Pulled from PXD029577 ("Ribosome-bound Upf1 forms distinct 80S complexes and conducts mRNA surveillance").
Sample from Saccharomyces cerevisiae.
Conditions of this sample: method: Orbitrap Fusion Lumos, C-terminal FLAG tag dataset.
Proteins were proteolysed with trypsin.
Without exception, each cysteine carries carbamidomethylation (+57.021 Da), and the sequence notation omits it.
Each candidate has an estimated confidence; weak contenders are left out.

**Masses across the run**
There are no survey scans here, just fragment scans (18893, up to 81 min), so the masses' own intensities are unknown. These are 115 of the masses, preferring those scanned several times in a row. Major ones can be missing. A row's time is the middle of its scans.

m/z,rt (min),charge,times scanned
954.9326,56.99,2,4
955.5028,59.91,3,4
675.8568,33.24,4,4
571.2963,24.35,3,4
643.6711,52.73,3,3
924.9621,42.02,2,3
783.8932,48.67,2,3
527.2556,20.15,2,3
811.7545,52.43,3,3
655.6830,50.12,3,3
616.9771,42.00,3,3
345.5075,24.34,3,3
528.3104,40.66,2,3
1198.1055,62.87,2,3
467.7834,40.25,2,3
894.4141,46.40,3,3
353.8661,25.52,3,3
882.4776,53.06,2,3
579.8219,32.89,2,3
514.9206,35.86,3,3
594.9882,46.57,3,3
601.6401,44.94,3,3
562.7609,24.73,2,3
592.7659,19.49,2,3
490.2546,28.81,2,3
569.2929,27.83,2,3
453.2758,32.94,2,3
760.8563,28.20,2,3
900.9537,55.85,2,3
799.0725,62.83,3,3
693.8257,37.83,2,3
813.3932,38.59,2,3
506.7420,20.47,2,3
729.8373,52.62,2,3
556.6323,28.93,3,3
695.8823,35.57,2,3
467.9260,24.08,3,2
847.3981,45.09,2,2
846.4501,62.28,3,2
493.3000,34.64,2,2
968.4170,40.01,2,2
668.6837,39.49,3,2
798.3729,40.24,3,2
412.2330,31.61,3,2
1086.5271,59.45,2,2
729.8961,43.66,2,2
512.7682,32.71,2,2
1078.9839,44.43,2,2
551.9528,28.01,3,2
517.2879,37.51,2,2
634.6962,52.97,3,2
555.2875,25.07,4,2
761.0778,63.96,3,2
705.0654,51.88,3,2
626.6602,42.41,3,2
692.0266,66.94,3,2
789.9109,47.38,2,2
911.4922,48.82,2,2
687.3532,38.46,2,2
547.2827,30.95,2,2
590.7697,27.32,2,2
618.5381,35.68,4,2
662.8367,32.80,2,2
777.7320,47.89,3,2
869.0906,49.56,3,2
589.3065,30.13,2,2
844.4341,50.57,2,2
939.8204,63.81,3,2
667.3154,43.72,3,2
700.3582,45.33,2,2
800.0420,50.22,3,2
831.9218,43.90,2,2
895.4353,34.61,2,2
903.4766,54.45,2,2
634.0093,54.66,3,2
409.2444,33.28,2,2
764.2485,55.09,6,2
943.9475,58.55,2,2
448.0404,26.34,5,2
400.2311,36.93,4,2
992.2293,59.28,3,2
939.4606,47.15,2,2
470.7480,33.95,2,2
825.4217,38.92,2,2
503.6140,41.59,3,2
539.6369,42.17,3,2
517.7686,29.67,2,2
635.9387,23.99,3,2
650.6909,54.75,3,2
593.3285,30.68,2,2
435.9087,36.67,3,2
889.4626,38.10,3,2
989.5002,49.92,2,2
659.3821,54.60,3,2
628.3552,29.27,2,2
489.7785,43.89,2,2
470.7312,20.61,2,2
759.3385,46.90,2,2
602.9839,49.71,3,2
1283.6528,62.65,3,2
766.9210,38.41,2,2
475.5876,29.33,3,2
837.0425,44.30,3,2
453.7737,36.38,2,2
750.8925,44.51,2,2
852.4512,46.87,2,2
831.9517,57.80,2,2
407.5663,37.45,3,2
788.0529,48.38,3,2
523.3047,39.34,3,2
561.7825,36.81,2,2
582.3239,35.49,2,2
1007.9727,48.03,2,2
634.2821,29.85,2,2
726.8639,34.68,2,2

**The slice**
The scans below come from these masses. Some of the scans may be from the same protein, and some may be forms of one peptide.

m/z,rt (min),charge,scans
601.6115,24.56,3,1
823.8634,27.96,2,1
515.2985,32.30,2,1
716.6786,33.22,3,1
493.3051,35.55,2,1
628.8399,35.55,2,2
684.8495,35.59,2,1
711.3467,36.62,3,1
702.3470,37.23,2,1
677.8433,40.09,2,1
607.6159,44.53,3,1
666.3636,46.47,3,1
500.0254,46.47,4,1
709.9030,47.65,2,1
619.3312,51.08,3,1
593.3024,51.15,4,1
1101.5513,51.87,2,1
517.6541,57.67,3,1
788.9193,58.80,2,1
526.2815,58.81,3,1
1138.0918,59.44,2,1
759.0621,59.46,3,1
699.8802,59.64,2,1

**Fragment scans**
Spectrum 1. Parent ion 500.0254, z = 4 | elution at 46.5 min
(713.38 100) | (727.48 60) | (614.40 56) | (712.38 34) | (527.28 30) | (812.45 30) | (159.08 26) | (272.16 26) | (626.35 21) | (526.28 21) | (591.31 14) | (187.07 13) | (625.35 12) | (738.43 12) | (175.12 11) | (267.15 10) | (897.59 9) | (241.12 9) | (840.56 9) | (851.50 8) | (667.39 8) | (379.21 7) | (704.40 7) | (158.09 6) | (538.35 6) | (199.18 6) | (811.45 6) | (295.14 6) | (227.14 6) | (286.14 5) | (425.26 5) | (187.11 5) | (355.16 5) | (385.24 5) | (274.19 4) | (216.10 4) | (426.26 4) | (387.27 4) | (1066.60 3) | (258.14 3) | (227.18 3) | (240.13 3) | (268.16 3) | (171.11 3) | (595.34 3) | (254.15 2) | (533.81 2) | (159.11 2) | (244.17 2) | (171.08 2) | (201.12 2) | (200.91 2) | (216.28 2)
Potential peptides:
- NAFLKEEVSQLAELHLR 99%
Source protein: U3 small nucleolar RNA-associated protein 10 (UTP10, P42945)
Peak labels: {"y12(2+)": 712.38, "y6": 738.43, "y1": 175.12, "y7": 851.50, "y5": 667.39, "a2": 158.09, "y4": 538.35, "y3": 425.26, "y7(2+)": 426.26, "y9": 1066.60, "y9(2+)": 533.81}
Probably mixed in: TGLLLNLVR (2+), giving b2 159.08, b3 272.16, y2 274.19, b4 385.24, y3 387.27, y5 614.40, y6 727.48, y7 840.56, y8 897.59

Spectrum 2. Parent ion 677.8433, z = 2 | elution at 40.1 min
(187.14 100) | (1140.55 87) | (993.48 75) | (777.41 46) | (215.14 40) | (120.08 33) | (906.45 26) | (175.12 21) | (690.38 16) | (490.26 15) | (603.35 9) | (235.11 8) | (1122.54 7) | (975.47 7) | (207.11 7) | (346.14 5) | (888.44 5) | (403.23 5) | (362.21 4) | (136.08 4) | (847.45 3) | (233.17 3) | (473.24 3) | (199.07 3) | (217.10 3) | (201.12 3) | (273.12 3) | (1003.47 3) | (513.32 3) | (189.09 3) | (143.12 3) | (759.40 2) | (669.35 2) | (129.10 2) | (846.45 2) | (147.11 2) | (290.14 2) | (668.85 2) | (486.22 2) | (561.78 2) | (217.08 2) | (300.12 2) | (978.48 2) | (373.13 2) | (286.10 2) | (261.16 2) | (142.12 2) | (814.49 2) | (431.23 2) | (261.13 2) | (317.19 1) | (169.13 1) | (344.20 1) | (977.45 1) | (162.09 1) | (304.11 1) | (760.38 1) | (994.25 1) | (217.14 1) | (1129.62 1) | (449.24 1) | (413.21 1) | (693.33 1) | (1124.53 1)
Potential peptides:
- TLFSESSISLDR 99%
Source protein: U3 small nucleolar RNA-associated protein 10 (UTP10, P42945)
Peak labels: {"a2": 187.14, "y10": 1140.55, "y9": 993.48, "y7": 777.41, "b2": 215.14, "imm(F)": 120.08, "y8": 906.45, "y1": 175.12, "y6": 690.38, "y4": 490.26, "y5": 603.35, "internal FS": 235.11, "y10-18": 1122.54, "y9-18": 975.47, "internal FS-28": 207.11, "y8-18": 888.44, "y3": 403.23, "b3": 362.21, "internal LF-28": 233.17, "y4-17": 473.24, "internal FS-18": 217.10, "internal SI": 201.12, "y2-17": 273.12, "y7-18": 759.40, "y2": 290.14, "y10-18(2+)": 561.78, "internal SES-18": 286.10, "internal LF": 261.16, "b4-18": 431.23, "b3-18": 344.20, "internal SES": 304.11, "y7-17": 760.38, "b4": 449.24}

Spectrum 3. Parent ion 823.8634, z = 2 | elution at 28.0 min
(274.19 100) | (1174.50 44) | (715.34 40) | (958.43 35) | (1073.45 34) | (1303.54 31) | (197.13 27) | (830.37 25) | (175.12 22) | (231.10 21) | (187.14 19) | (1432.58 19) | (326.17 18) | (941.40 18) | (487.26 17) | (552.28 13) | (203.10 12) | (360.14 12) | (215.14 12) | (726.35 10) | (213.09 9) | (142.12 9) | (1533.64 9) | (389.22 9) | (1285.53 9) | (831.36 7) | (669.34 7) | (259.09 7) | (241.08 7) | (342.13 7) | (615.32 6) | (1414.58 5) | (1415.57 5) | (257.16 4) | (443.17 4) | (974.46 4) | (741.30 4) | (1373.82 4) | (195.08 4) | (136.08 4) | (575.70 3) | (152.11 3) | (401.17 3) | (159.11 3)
Potential peptides:
- ITEETDQDYYDVR 99%
Source protein: U3 small nucleolar RNA-associated protein 10 (UTP10, P42945)
Peak labels: {"y2": 274.19, "y9": 1174.50, "y5": 715.34, "y7": 958.43, "y8": 1073.45, "y10": 1303.54, "b2-18": 197.13, "y6": 830.37, "y1": 175.12, "internal TE": 231.10, "a2": 187.14, "y11": 1432.58, "b3-18": 326.17, "y7-17": 941.40, "y4": 552.28, "internal TE-28": 203.10, "internal TEE": 360.14, "b2": 215.14, "internal TE-18": 213.09, "y12": 1533.64, "y3": 389.22, "y10-18": 1285.53, "internal EE": 259.09, "internal EE-18": 241.08, "internal TEE-18": 342.13, "y11-18": 1414.58, "y11-17": 1415.57, "y2-17": 257.16, "imm(Y)": 136.08}

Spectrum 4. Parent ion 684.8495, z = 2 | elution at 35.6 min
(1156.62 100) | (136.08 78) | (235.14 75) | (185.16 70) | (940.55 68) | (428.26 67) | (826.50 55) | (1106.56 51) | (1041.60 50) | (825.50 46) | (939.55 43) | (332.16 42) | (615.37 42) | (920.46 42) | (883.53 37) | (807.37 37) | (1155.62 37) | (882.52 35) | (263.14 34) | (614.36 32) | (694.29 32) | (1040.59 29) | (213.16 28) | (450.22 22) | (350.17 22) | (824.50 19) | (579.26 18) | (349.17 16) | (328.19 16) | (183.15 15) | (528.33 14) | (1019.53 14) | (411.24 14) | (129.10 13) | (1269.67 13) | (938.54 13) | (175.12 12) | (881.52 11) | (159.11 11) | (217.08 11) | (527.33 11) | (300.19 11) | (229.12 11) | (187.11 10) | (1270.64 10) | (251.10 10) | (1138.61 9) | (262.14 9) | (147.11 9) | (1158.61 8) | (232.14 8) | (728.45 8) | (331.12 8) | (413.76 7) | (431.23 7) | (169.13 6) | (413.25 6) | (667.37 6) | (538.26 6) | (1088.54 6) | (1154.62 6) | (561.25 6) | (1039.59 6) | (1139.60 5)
Potential peptides:
- VYSVLLDETSDK 99%
Source protein: U3 small nucleolar RNA-associated protein 10 (UTP10, P42945)
Peak labels: {"imm(Y)": 136.08, "a2": 235.14, "y10": 1106.56, "b3-18": 332.16, "y8": 920.46, "y7": 807.37, "b2": 263.14, "y6": 694.29, "y4": 450.22, "b3": 350.17, "y5": 579.26, "y3": 349.17, "y9": 1019.53, "y1-18": 129.10, "internal SVL": 300.19, "y2": 262.14, "y1": 147.11, "b4-18": 431.23, "y10-18": 1088.54, "y5-18": 561.25}

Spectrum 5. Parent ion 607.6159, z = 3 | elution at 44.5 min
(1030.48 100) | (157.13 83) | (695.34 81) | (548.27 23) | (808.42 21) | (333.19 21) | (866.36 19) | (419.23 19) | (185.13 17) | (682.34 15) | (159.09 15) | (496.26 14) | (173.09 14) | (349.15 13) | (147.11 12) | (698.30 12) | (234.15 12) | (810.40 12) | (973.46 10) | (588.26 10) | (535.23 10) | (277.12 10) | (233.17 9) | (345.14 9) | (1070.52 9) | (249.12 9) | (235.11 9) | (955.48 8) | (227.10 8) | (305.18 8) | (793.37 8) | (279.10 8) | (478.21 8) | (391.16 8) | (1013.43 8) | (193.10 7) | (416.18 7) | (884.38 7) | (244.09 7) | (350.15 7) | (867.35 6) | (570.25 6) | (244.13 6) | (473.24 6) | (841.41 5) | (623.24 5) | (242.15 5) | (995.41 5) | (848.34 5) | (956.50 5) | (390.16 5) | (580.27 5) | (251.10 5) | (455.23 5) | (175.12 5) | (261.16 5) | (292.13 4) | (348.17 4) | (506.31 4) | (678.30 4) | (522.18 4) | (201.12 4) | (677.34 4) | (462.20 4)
Potential peptides:
- TAATQDYDFIFENASK 99%
Source protein: U3 small nucleolar RNA-associated protein 10 (UTP10, P42945)
Peak labels: {"y6": 695.34, "y5": 548.27, "y7": 808.42, "b8": 866.36, "y4": 419.23, "b2": 173.09, "y1": 147.11, "y2": 234.15, "b6": 588.26, "internal TQD": 345.14, "y9": 1070.52, "y8": 955.48, "y3": 305.18, "internal FEN": 391.16, "b9": 1013.43, "internal ATQD": 416.18, "b6-18": 570.25, "b3": 244.13, "b5": 473.24, "b9-18": 995.41, "b8-18": 848.34, "b5-18": 455.23, "y6(2+)": 348.17, "y6-17": 678.30, "internal QDYD": 522.18, "internal FENA": 462.20}
Probably mixed in: AIGYQWYWK (2+), giving b2 185.13, b3 242.15, y2 333.19, y3 496.26, y4 682.34, y5 810.40, y6 973.46, y7 1030.48

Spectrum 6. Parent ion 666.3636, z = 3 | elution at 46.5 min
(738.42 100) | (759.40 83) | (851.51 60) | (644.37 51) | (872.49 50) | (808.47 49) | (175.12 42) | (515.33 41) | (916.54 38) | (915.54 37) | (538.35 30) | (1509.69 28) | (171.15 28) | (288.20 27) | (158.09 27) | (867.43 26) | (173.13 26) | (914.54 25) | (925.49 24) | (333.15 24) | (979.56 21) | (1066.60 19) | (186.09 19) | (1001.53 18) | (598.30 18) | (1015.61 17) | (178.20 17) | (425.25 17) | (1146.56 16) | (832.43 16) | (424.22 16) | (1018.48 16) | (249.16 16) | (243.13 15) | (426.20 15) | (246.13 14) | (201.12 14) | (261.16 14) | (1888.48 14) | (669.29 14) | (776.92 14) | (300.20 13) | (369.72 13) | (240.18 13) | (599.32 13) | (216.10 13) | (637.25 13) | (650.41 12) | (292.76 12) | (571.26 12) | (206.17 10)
Same neutral mass as scan 1, in a different charge state and at about the same time. The peaks in common include scan 1's y1, y4, y6, y7 and y9.
Potential peptides:
- NAFLKEEVSQLAELHLR 99%
Source protein: U3 small nucleolar RNA-associated protein 10 (UTP10, P42945)
Peak labels: {"y6": 738.42, "y7": 851.51, "y1": 175.12, "y4": 538.35, "y2": 288.20, "a2": 158.09, "b3": 333.15, "y8": 979.56, "y9": 1066.60, "b2": 186.09, "b7": 832.43, "y4-17(2+)": 261.16, "y6(2+)": 369.72}

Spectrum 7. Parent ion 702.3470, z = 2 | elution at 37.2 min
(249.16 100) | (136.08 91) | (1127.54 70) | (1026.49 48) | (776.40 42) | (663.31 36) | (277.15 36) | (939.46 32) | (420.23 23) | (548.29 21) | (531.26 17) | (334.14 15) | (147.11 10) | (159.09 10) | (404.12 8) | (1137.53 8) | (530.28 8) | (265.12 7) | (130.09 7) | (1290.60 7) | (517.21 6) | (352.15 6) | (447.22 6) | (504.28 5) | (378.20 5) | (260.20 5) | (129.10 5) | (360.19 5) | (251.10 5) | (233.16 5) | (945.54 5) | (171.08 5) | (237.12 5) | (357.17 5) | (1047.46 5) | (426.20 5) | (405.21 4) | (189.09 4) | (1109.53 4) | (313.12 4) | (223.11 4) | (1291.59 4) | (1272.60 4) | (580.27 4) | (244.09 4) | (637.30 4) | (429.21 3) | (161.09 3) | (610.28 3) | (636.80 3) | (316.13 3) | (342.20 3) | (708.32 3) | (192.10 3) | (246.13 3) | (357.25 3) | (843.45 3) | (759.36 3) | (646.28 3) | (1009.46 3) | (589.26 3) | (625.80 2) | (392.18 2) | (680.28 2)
Potential peptides:
- LYTSYLDQCIK 99%
Source protein: U3 small nucleolar RNA-associated protein 10 (UTP10, P42945)
Peak labels: {"a2": 249.16, "imm(Y)": 136.08, "y9": 1127.54, "y8": 1026.49, "y6": 776.40, "y5": 663.31, "b2": 277.15, "y7": 939.46, "y3": 420.23, "y4": 548.29, "y4-17": 531.26, "internal YTS-18": 334.14, "y1": 147.11, "internal DQC": 404.12, "y4-18": 530.28, "internal YT": 265.12, "y1-17": 130.09, "y10": 1290.60, "internal LDQC": 517.21, "internal YTS": 352.15, "b4-18": 447.22, "b3": 378.20, "y2": 260.20, "y1-18": 129.10, "b3-18": 360.19, "internal SY": 251.10, "internal TS-18": 171.08, "internal YT-28": 237.12, "internal TS": 189.09, "y9-18": 1109.53, "internal SY-28": 223.11, "y10-18": 1272.60, "internal DQ": 244.09, "y10-17(2+)": 637.30, "internal TS-28": 161.09, "y10-18(2+)": 636.80, "y5-17": 646.28, "y8-17": 1009.46, "internal YLD": 392.18}

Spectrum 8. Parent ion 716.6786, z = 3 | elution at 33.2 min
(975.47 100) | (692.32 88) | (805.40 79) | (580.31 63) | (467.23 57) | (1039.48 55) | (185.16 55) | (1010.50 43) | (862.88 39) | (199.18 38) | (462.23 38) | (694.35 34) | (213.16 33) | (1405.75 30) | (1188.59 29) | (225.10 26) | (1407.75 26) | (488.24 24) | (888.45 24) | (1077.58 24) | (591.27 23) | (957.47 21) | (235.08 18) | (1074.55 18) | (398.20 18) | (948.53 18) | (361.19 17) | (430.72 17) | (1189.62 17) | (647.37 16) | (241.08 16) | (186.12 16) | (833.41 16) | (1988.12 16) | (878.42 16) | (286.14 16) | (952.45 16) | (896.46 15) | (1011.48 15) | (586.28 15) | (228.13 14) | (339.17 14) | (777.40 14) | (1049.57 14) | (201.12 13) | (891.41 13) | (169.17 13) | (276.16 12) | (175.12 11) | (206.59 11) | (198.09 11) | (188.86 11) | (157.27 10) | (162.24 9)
Potential peptides:
- HSELINTTNVSM[Oxidation]LTETGER 99%
Source protein: U3 small nucleolar RNA-associated protein 10 (UTP10, P42945)
Peak labels: {"y9-64": 975.47, "y6": 692.32, "y7": 805.40, "b5": 580.31, "b4": 467.23, "y9": 1039.48, "b9": 1010.50, "y4": 462.23, "b6": 694.35, "y11-64": 1188.59, "b2": 225.10, "y8-64": 888.45, "y5": 591.27, "internal SM[Oxidation]": 235.08, "y10-64": 1074.55, "b7(2+)": 398.20, "y3": 361.19, "b8-18": 878.42, "y8": 952.45, "b8": 896.46, "internal IN": 228.13, "b6-17(2+)": 339.17, "b7-18": 777.40, "y1": 175.12}

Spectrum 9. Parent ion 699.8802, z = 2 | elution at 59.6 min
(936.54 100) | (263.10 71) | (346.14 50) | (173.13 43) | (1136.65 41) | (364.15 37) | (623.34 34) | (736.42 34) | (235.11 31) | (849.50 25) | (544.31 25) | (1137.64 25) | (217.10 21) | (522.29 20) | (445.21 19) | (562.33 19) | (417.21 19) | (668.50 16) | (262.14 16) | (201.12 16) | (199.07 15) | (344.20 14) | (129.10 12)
Potential peptides:
- FDTVSILTFLDK 99%
Source protein: U3 small nucleolar RNA-associated protein 10 (UTP10, P42945)
Peak labels: {"y8": 936.54, "b2": 263.10, "b3-18": 346.14, "internal TV-28": 173.13, "y10": 1136.65, "b3": 364.15, "y5": 623.34, "y6": 736.42, "a2": 235.11, "y7": 849.50, "y4": 522.29, "b4-18": 445.21, "y2": 262.14, "internal TV": 201.12, "y1-18": 129.10}

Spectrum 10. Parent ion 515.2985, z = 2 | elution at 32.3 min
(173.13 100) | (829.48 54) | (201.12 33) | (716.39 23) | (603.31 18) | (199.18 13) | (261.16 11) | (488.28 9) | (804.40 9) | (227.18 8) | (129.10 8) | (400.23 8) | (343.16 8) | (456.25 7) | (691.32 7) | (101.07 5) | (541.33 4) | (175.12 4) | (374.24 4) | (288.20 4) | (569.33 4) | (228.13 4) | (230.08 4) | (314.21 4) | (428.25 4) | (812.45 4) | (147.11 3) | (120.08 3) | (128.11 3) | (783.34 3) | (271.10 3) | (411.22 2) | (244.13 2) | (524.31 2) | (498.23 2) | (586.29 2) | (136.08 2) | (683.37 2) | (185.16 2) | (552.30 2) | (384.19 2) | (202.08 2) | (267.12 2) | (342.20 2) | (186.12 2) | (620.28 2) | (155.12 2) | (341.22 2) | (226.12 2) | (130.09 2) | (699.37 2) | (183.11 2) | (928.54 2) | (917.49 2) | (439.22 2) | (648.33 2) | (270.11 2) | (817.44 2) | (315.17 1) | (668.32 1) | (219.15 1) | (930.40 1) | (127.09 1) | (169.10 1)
Potential peptides:
- TVLLDNLNK 99%
Source protein: U3 small nucleolar RNA-associated protein 10 (UTP10, P42945)
Peak labels: {"a2": 173.13, "y7": 829.48, "b2": 201.12, "y6": 716.39, "y5": 603.31, "internal LL-28": 199.18, "y2": 261.16, "y4": 488.28, "internal LL": 227.18, "y1-18": 129.10, "internal LDN": 343.16, "internal LLDN": 456.25, "y3": 374.24, "internal NL": 228.13, "internal DN": 230.08, "b3": 314.21, "y7-17": 812.45, "y1": 147.11, "y2-17": 244.13, "b5-18": 524.31, "y5-17": 586.29, "internal DN-28": 202.08, "internal LLD": 342.20, "y1-17": 130.09, "y6-17": 699.37, "b2-18": 183.11, "y8": 928.54}

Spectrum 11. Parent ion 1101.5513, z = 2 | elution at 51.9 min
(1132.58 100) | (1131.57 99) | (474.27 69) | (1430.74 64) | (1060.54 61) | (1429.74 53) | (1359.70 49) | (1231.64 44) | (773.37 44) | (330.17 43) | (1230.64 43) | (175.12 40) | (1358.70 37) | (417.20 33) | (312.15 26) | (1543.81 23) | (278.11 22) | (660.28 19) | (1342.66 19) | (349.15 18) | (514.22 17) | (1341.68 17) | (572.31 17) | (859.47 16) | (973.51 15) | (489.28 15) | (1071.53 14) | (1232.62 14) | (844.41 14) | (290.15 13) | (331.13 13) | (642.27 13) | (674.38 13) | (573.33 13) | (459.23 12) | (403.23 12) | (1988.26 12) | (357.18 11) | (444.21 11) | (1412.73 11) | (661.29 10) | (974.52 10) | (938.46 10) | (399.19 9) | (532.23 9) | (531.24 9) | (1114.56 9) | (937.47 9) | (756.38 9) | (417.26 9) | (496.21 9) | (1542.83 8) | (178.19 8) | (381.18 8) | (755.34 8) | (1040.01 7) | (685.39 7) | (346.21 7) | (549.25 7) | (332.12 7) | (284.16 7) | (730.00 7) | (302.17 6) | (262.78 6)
Potential peptides:
- [Acetyl]-SSLSDQLAQVASNNATVALDR 99%
Source protein: U3 small nucleolar RNA-associated protein 10 (UTP10, P42945)
Peak labels: {"y11 M+1": 1132.58, "y11": 1131.57, "y4": 474.27, "y14 M+1": 1430.74, "y10": 1060.54, "y14": 1429.74, "y13 M+1": 1359.70, "y12 M+1": 1231.64, "b7": 773.37, "b3": 330.17, "y12": 1230.64, "y1": 175.12, "y13": 1358.70, "b4": 417.20, "b3-18": 312.15, "b6": 660.28, "b5-18": 514.22, "y13-17": 1341.68, "y8": 859.47, "y9": 973.51, "b10": 1071.53, "b8": 844.41, "y2": 290.15, "internal SDQ": 331.13, "b6-18": 642.27, "y6": 674.38, "y5": 573.33, "y3": 403.23, "internal DQL": 357.18, "internal LSDQ": 444.21, "y14-17": 1412.73, "b4-18": 399.19, "b5": 532.23, "y11-17": 1114.56, "y15": 1542.83, "a3": 302.17}

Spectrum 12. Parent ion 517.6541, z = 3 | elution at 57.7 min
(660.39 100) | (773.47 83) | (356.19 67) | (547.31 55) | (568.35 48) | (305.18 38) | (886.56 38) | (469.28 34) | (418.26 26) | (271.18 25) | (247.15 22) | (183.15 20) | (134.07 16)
Potential peptides:
- LNQLVPILLEISAK 99%
Source protein: U3 small nucleolar RNA-associated protein 10 (UTP10, P42945)
Peak labels: {"y6": 660.39, "y7": 773.47, "b3": 356.19, "y5": 547.31, "b5": 568.35, "y3": 305.18, "y8": 886.56, "b4": 469.28}

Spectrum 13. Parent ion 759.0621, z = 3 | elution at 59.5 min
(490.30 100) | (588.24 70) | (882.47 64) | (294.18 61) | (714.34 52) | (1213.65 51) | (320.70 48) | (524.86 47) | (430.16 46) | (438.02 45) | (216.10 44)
Potential peptides:
- NTEMLLLSTLNYYQTPVFK 60%
Source protein: U3 small nucleolar RNA-associated protein 10 (UTP10, P42945), if the peptide is right
Peak labels: {"y4": 490.30, "y7": 882.47, "y2": 294.18, "b2": 216.10}

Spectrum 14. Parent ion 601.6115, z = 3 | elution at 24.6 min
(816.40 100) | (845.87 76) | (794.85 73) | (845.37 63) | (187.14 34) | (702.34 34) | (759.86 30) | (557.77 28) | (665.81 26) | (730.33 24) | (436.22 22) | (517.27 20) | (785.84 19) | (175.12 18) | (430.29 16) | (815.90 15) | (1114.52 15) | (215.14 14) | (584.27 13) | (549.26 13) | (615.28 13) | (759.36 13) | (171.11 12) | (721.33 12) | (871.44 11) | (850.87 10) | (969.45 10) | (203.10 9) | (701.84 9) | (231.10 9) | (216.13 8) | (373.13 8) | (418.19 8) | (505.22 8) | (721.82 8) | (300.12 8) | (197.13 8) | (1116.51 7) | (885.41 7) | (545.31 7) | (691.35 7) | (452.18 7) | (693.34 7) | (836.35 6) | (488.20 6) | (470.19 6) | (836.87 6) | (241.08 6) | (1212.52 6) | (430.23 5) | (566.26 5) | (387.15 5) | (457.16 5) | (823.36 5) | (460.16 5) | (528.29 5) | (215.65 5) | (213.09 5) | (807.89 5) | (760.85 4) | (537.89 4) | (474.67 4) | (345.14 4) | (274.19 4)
Relative to scan 3, this peptide measures about 156.10 Da heavier. Recurring here: that scan's b2 and y1. Moved by the same mass: scan 3's y2 to 430.29 (y3 here), y3 to 545.31 (y4 here), y5 to 871.44 (y6 here), y7 to 1114.52 (y8 here).
Potential peptides:
- ITEETDQDYYDVRR 99%
Source protein: U3 small nucleolar RNA-associated protein 10 (UTP10, P42945)
Peak labels: {"y13(2+) M+1": 845.87, "y12(2+)": 794.85, "y13(2+)": 845.37, "a2": 187.14, "y8(2+)": 557.77, "y10(2+)": 665.81, "y11(2+)": 730.33, "y6(2+)": 436.22, "y12-18(2+)": 785.84, "y1": 175.12, "y3": 430.29, "y8": 1114.52, "b2": 215.14, "y8-17(2+)": 549.26, "y9(2+)": 615.28, "y11-18(2+)": 721.33, "y6": 871.44, "y7-17": 969.45, "internal TE-28": 203.10, "internal TE": 231.10, "y11-17(2+)": 721.82, "b2-18": 197.13, "y4": 545.31, "y5-17": 691.35, "y13-18(2+)": 836.35, "y13-17(2+)": 836.87, "y9-17": 1212.52, "internal TDQD": 460.16, "y4-17": 528.29, "y3(2+)": 215.65, "internal TE-18": 213.09, "internal TDQ": 345.14}

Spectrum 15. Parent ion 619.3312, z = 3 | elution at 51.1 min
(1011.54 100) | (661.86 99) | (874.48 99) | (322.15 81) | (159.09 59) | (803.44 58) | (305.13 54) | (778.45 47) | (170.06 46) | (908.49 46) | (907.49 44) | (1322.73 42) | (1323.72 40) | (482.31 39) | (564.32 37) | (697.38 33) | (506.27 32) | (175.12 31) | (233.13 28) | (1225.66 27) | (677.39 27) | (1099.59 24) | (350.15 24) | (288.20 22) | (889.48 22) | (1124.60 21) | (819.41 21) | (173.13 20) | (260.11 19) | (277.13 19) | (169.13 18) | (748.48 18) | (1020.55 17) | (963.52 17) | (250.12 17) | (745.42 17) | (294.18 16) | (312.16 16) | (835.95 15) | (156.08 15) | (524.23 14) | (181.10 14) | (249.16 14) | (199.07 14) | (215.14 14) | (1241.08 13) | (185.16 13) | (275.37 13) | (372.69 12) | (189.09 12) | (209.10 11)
Potential peptides:
- WYLAPTLHATEWLVR 99%
Source protein: U3 small nucleolar RNA-associated protein 10 (UTP10, P42945)
Peak labels: {"y8": 1011.54, "y11(2+)": 661.86, "y7": 874.48, "a2": 322.15, "imm(W)": 159.09, "y6": 803.44, "y11": 1322.73, "y12(2+)": 697.38, "y8(2+)": 506.27, "y1": 175.12, "y10": 1225.66, "b2": 350.15, "internal TL": 215.14, "internal HA": 209.10}
Probably mixed in: ESLETLFEIR (2+), giving y2 288.20, y4 564.32, y5 677.39, y6 778.45, y7 907.49

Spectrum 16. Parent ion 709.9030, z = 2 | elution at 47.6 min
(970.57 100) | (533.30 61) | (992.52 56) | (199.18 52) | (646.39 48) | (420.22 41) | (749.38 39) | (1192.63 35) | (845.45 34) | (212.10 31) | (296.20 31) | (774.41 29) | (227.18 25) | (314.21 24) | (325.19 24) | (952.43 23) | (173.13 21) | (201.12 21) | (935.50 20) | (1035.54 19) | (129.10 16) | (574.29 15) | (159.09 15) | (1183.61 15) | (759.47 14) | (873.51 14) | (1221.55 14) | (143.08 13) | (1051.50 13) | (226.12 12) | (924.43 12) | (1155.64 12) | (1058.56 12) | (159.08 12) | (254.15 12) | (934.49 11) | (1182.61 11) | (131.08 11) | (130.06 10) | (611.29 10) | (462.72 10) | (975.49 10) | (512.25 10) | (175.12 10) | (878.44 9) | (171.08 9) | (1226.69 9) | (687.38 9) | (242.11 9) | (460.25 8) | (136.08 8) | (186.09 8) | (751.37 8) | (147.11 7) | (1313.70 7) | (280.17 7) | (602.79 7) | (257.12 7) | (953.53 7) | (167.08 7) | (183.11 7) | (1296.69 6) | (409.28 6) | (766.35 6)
Potential peptides:
- LISIFASLNNAQK 99%
Source protein: U3 small nucleolar RNA-associated protein 10 (UTP10, P42945)
Peak labels: {"y9": 992.52, "a2": 199.18, "y11": 1192.63, "y8": 845.45, "b3-18": 296.20, "y7": 774.41, "b2": 227.18, "b3": 314.21, "y1-18": 129.10, "y5": 574.29, "y9-17": 975.49, "y6": 687.38, "y4": 460.25, "y1": 147.11, "b4-18": 409.28}

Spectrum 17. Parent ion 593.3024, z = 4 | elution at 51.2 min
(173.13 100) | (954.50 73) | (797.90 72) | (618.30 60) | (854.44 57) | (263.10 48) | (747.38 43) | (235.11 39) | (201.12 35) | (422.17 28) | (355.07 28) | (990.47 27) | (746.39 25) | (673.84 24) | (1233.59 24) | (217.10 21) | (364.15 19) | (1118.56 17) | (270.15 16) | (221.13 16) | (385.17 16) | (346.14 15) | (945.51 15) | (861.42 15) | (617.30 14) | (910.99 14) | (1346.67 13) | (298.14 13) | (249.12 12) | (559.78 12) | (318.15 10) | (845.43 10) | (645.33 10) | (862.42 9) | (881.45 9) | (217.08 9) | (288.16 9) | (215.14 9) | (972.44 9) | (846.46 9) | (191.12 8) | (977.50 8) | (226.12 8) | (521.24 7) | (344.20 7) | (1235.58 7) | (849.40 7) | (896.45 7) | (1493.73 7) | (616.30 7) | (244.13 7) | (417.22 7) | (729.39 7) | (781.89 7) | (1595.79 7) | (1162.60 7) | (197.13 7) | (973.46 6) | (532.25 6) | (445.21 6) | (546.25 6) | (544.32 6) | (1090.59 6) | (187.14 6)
Against scan 9, this peptide measures about 971.43 Da heavier. The peaks in common include that scan's b2 and b3. Moved by the same mass: that scan's y2 to 1233.59 (y10 here), y4 to 1493.73 (y12 here).
Potential peptides:
- FDTVSILTFLDKEDKPVCDK 99%
Source protein: U3 small nucleolar RNA-associated protein 10 (UTP10, P42945)
Peak labels: {"internal TV-28": 173.13, "y16(2+)": 954.50, "y13(2+)": 797.90, "y5": 618.30, "y14(2+)": 854.44, "b2": 263.10, "y12(2+)": 747.38, "a2": 235.11, "internal TV": 201.12, "y3": 422.17, "y8": 990.47, "y6": 746.39, "y11(2+)": 673.84, "y10": 1233.59, "b3": 364.15, "y9": 1118.56, "internal TVS-18": 270.15, "internal TF-28": 221.13, "b3-18": 346.14, "y7": 861.42, "y10(2+)": 617.30, "y15(2+)": 910.99, "y11": 1346.67, "internal TF": 249.12, "y9(2+)": 559.78, "y14-18(2+)": 845.43, "b6-18": 645.33, "internal TVS": 288.16, "internal LT": 215.14, "y4": 521.24, "y12": 1493.73, "y2-18": 244.13, "internal PV": 197.13, "b5-18": 532.25, "b4-18": 445.21, "internal LT-28": 187.14}

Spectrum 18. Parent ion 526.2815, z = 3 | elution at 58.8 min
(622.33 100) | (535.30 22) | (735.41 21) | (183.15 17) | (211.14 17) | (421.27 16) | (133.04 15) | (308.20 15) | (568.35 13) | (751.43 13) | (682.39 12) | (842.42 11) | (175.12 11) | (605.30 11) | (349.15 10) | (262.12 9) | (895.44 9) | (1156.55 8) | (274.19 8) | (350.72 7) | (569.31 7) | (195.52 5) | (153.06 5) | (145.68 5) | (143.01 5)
Potential peptides:
- LPPLFNCLSNFVR 99%
Source protein: U3 small nucleolar RNA-associated protein 10 (UTP10, P42945)
Peak labels: {"y5": 622.33, "y4": 535.30, "y6": 735.41, "a2": 183.15, "b2": 211.14, "imm(C(cam))": 133.04, "b3": 308.20, "b5": 568.35, "b6": 682.39, "b7": 842.42, "y1": 175.12, "y5-17": 605.30, "internal SNF": 349.15, "internal FN": 262.12, "y7": 895.44, "y9": 1156.55, "y2": 274.19, "internal PPLFN": 569.31}

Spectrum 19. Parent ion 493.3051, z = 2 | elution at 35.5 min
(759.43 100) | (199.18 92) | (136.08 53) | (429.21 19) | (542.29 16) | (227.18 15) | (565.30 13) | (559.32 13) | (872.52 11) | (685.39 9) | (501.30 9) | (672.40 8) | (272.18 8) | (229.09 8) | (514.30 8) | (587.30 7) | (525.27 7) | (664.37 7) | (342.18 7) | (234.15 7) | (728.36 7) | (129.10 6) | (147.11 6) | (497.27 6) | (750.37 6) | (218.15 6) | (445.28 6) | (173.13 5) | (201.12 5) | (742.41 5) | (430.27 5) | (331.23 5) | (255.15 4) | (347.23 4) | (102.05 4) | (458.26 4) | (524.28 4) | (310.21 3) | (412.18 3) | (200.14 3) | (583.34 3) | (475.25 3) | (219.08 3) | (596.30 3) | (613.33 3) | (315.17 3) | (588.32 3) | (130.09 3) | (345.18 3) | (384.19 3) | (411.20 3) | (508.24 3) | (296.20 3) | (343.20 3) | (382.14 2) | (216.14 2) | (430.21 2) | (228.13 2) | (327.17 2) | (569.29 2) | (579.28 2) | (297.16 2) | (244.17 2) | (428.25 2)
Potential peptides:
- LISLNNIAK 99%
Source protein: U3 small nucleolar RNA-associated protein 10 (UTP10, P42945)
Peak labels: {"y7": 759.43, "a2": 199.18, "internal SLNN": 429.21, "y5-17": 542.29, "b2": 227.18, "y5": 559.32, "y8": 872.52, "y6": 672.40, "internal NN": 229.09, "internal LNN": 342.18, "y1-18": 129.10, "y1": 147.11, "y2": 218.15, "y4": 445.28, "y2-17": 201.12, "y7-17": 742.41, "y3": 331.23, "y2-18": 200.14, "internal SLN": 315.17, "y1-17": 130.09, "b3-18": 296.20, "internal LN": 228.13, "internal SLN-18": 297.16, "y4-17": 428.25}

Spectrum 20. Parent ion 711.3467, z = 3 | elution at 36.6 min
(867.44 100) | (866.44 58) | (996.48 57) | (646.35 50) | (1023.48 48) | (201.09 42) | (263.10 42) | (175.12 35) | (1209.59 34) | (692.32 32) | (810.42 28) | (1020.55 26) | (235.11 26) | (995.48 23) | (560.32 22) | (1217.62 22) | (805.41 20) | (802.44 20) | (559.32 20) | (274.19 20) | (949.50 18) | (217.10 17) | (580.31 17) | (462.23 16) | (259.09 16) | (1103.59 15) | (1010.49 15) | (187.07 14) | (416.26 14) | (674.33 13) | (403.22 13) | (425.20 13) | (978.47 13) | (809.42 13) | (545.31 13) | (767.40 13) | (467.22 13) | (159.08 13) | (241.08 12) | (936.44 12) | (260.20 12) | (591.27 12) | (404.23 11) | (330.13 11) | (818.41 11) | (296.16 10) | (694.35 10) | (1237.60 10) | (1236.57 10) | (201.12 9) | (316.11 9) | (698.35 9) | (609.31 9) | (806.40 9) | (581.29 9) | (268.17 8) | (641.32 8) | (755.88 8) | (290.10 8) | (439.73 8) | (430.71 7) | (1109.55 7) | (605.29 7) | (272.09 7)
Compared with scan 8, the neutral mass is about 16.00 Da lighter. Shared peaks include scan 8's b5, b6, b9, y1, y4, y5, y6 and y7. Moved by the same mass: scan 8's y8 to 936.44, y9 to 1023.48.
Potential peptides:
- HSELINTTNVSMLTETGER 99%
Source protein: U3 small nucleolar RNA-associated protein 10 (UTP10, P42945)
Peak labels: {"y9": 1023.48, "y1": 175.12, "y6": 692.32, "y7": 805.41, "b5": 580.31, "y4": 462.23, "b9": 1010.49, "b4": 467.22, "y8": 936.44, "y5": 591.27, "b6": 694.35, "b8-18(2+)": 439.73, "b10": 1109.55}
Probably mixed in: FDANSSDINM[Oxidation]AFKEEGALR (3+), giving b2 263.10, y4 416.26, y5 545.31, y7 802.44, y8 949.50, y9 1020.55

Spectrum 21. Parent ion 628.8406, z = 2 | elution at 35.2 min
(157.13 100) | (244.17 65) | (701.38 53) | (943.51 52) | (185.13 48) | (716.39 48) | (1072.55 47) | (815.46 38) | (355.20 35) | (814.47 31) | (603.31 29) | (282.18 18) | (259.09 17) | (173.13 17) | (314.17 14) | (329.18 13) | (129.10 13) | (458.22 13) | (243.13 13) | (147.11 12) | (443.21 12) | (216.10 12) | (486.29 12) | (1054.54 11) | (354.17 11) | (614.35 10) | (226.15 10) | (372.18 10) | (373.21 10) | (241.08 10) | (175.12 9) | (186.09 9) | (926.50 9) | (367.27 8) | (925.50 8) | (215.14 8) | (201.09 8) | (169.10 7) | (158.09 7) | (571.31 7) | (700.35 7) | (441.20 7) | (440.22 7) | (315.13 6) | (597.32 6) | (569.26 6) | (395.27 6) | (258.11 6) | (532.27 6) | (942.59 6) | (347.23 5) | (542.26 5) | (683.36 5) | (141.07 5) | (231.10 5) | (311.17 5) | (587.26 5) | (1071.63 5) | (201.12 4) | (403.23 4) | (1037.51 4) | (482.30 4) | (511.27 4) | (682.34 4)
Potential peptides:
- ALEELSQIEPK 99%
Source protein: U3 small nucleolar RNA-associated protein 10 (UTP10, P42945)
Peak labels: {"a2": 157.13, "y2": 244.17, "y6": 701.38, "y8": 943.51, "b2": 185.13, "y9": 1072.55, "y3-18": 355.20, "y7": 814.47, "internal EE": 259.09, "internal LS-28": 173.13, "b3": 314.17, "internal LSQ": 329.18, "y1-18": 129.10, "internal ELSQ": 458.22, "internal LE": 243.13, "y1": 147.11, "b4": 443.21, "internal SQ": 216.10, "y4": 486.29, "y9-18": 1054.54, "internal LEE-18": 354.17, "y5": 614.35, "y2-18": 226.15, "internal LEE": 372.18, "y3": 373.21, "internal EE-18": 241.08, "y8-18": 925.50, "internal LE-28": 215.14, "y5-17": 597.32, "internal EE-28": 231.10, "internal LSQ-18": 311.17, "internal LS": 201.12}

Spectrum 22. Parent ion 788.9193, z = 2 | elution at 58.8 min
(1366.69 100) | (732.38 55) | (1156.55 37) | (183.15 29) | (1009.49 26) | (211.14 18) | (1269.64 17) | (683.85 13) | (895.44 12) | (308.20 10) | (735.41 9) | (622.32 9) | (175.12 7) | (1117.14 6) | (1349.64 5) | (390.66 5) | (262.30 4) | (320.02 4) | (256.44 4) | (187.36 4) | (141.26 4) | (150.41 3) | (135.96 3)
Same neutral mass as scan 18, in a different charge state and at about the same time. The peaks in common include scan 18's b2, b3, y1, y5, y6, y7 and y9.
Potential peptides:
- LPPLFNCLSNFVR 99%
Source protein: U3 small nucleolar RNA-associated protein 10 (UTP10, P42945)
Peak labels: {"y11": 1366.69, "y12(2+)": 732.38, "y9": 1156.55, "a2": 183.15, "y8": 1009.49, "b2": 211.14, "y10": 1269.64, "y11(2+)": 683.85, "y7": 895.44, "b3": 308.20, "y6": 735.41, "y5": 622.32, "y1": 175.12}

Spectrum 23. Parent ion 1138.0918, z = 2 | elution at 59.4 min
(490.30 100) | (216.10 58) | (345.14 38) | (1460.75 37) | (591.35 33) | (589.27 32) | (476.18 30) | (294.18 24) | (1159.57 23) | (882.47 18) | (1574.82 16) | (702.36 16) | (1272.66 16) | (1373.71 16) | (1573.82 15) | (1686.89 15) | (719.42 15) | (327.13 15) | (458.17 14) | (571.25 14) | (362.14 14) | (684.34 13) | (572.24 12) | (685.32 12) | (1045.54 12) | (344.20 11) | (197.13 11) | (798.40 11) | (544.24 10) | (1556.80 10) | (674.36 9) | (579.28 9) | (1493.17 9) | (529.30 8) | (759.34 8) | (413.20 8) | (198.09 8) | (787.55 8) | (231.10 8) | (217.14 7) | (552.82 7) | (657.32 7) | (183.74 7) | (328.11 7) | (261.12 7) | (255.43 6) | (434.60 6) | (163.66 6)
Potential peptides:
- NTEMLLLSTLNYYQTPVFK 99%
Source protein: U3 small nucleolar RNA-associated protein 10 (UTP10, P42945)
Peak labels: {"y4": 490.30, "b2": 216.10, "b3": 345.14, "y12": 1460.75, "y5": 591.35, "b5": 589.27, "b4": 476.18, "y2": 294.18, "y9": 1159.57, "y7": 882.47, "y13 M+1": 1574.82, "b6": 702.36, "y10": 1272.66, "y11": 1373.71, "y13": 1573.82, "y14": 1686.89, "y6": 719.42, "b3-18": 327.13, "b4-18": 458.17, "b5-18": 571.25, "internal TEM": 362.14, "b6-18": 684.34, "b5-17": 572.24, "b6-17": 685.32, "y8": 1045.54, "internal PVF": 344.20, "internal PV": 197.13, "b7-17": 798.40, "y13-17": 1556.80, "b2-18": 198.09, "internal TE": 231.10, "b3-17": 328.11}

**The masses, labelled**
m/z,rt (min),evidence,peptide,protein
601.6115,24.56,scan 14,ITEETDQDYYDVRR,UTP10
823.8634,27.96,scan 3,ITEETDQDYYDVR,UTP10
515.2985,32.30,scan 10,TVLLDNLNK,UTP10
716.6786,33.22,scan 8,HSELINTTNVSM[Oxidation]LTETGER,UTP10
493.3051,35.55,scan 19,LISLNNIAK,UTP10
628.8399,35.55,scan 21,ALEELSQIEPK,UTP10
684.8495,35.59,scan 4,VYSVLLDETSDK,UTP10
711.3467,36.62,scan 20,HSELINTTNVSMLTETGER,UTP10
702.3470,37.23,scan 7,LYTSYLDQCIK,UTP10
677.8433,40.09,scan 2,TLFSESSISLDR,UTP10
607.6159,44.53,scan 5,TAATQDYDFIFENASK,UTP10
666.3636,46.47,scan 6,NAFLKEEVSQLAELHLR,UTP10
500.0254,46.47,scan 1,NAFLKEEVSQLAELHLR,UTP10
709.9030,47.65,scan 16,LISIFASLNNAQK,UTP10
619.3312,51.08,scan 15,WYLAPTLHATEWLVR,UTP10
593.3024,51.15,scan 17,FDTVSILTFLDKEDKPVCDK,UTP10
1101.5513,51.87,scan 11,[Acetyl]-SSLSDQLAQVASNNATVALDR,UTP10
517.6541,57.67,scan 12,LNQLVPILLEISAK,UTP10
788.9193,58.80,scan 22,LPPLFNCLSNFVR,UTP10
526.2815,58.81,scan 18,LPPLFNCLSNFVR,UTP10
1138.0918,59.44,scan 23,NTEMLLLSTLNYYQTPVFK,UTP10
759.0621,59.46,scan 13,NTEMLLLSTLNYYQTPVFK (uncertain),"UTP10, if the peptide is right"
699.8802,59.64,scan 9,FDTVSILTFLDK,UTP10

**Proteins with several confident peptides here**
- Scans 1, 2, 3, 4, 5, 6, 7, 8, 9, 10, 11, 12, 14, 15, 16, 17, 18, 19, 20, 21, 22 and 23: 19 peptides of U3 small nucleolar RNA-associated protein 10 (UTP10, P42945). These scans cover residues 2-22, 39-65, 72-83, 109-123, 131-149, 157-169, 191-201, 231-244, 327-346, 472-490, 541-549, 668-676, 756-768, 833-849, 1143-1156 and 1162-1173 of its 1769 residues. Scan 13 may belong here too.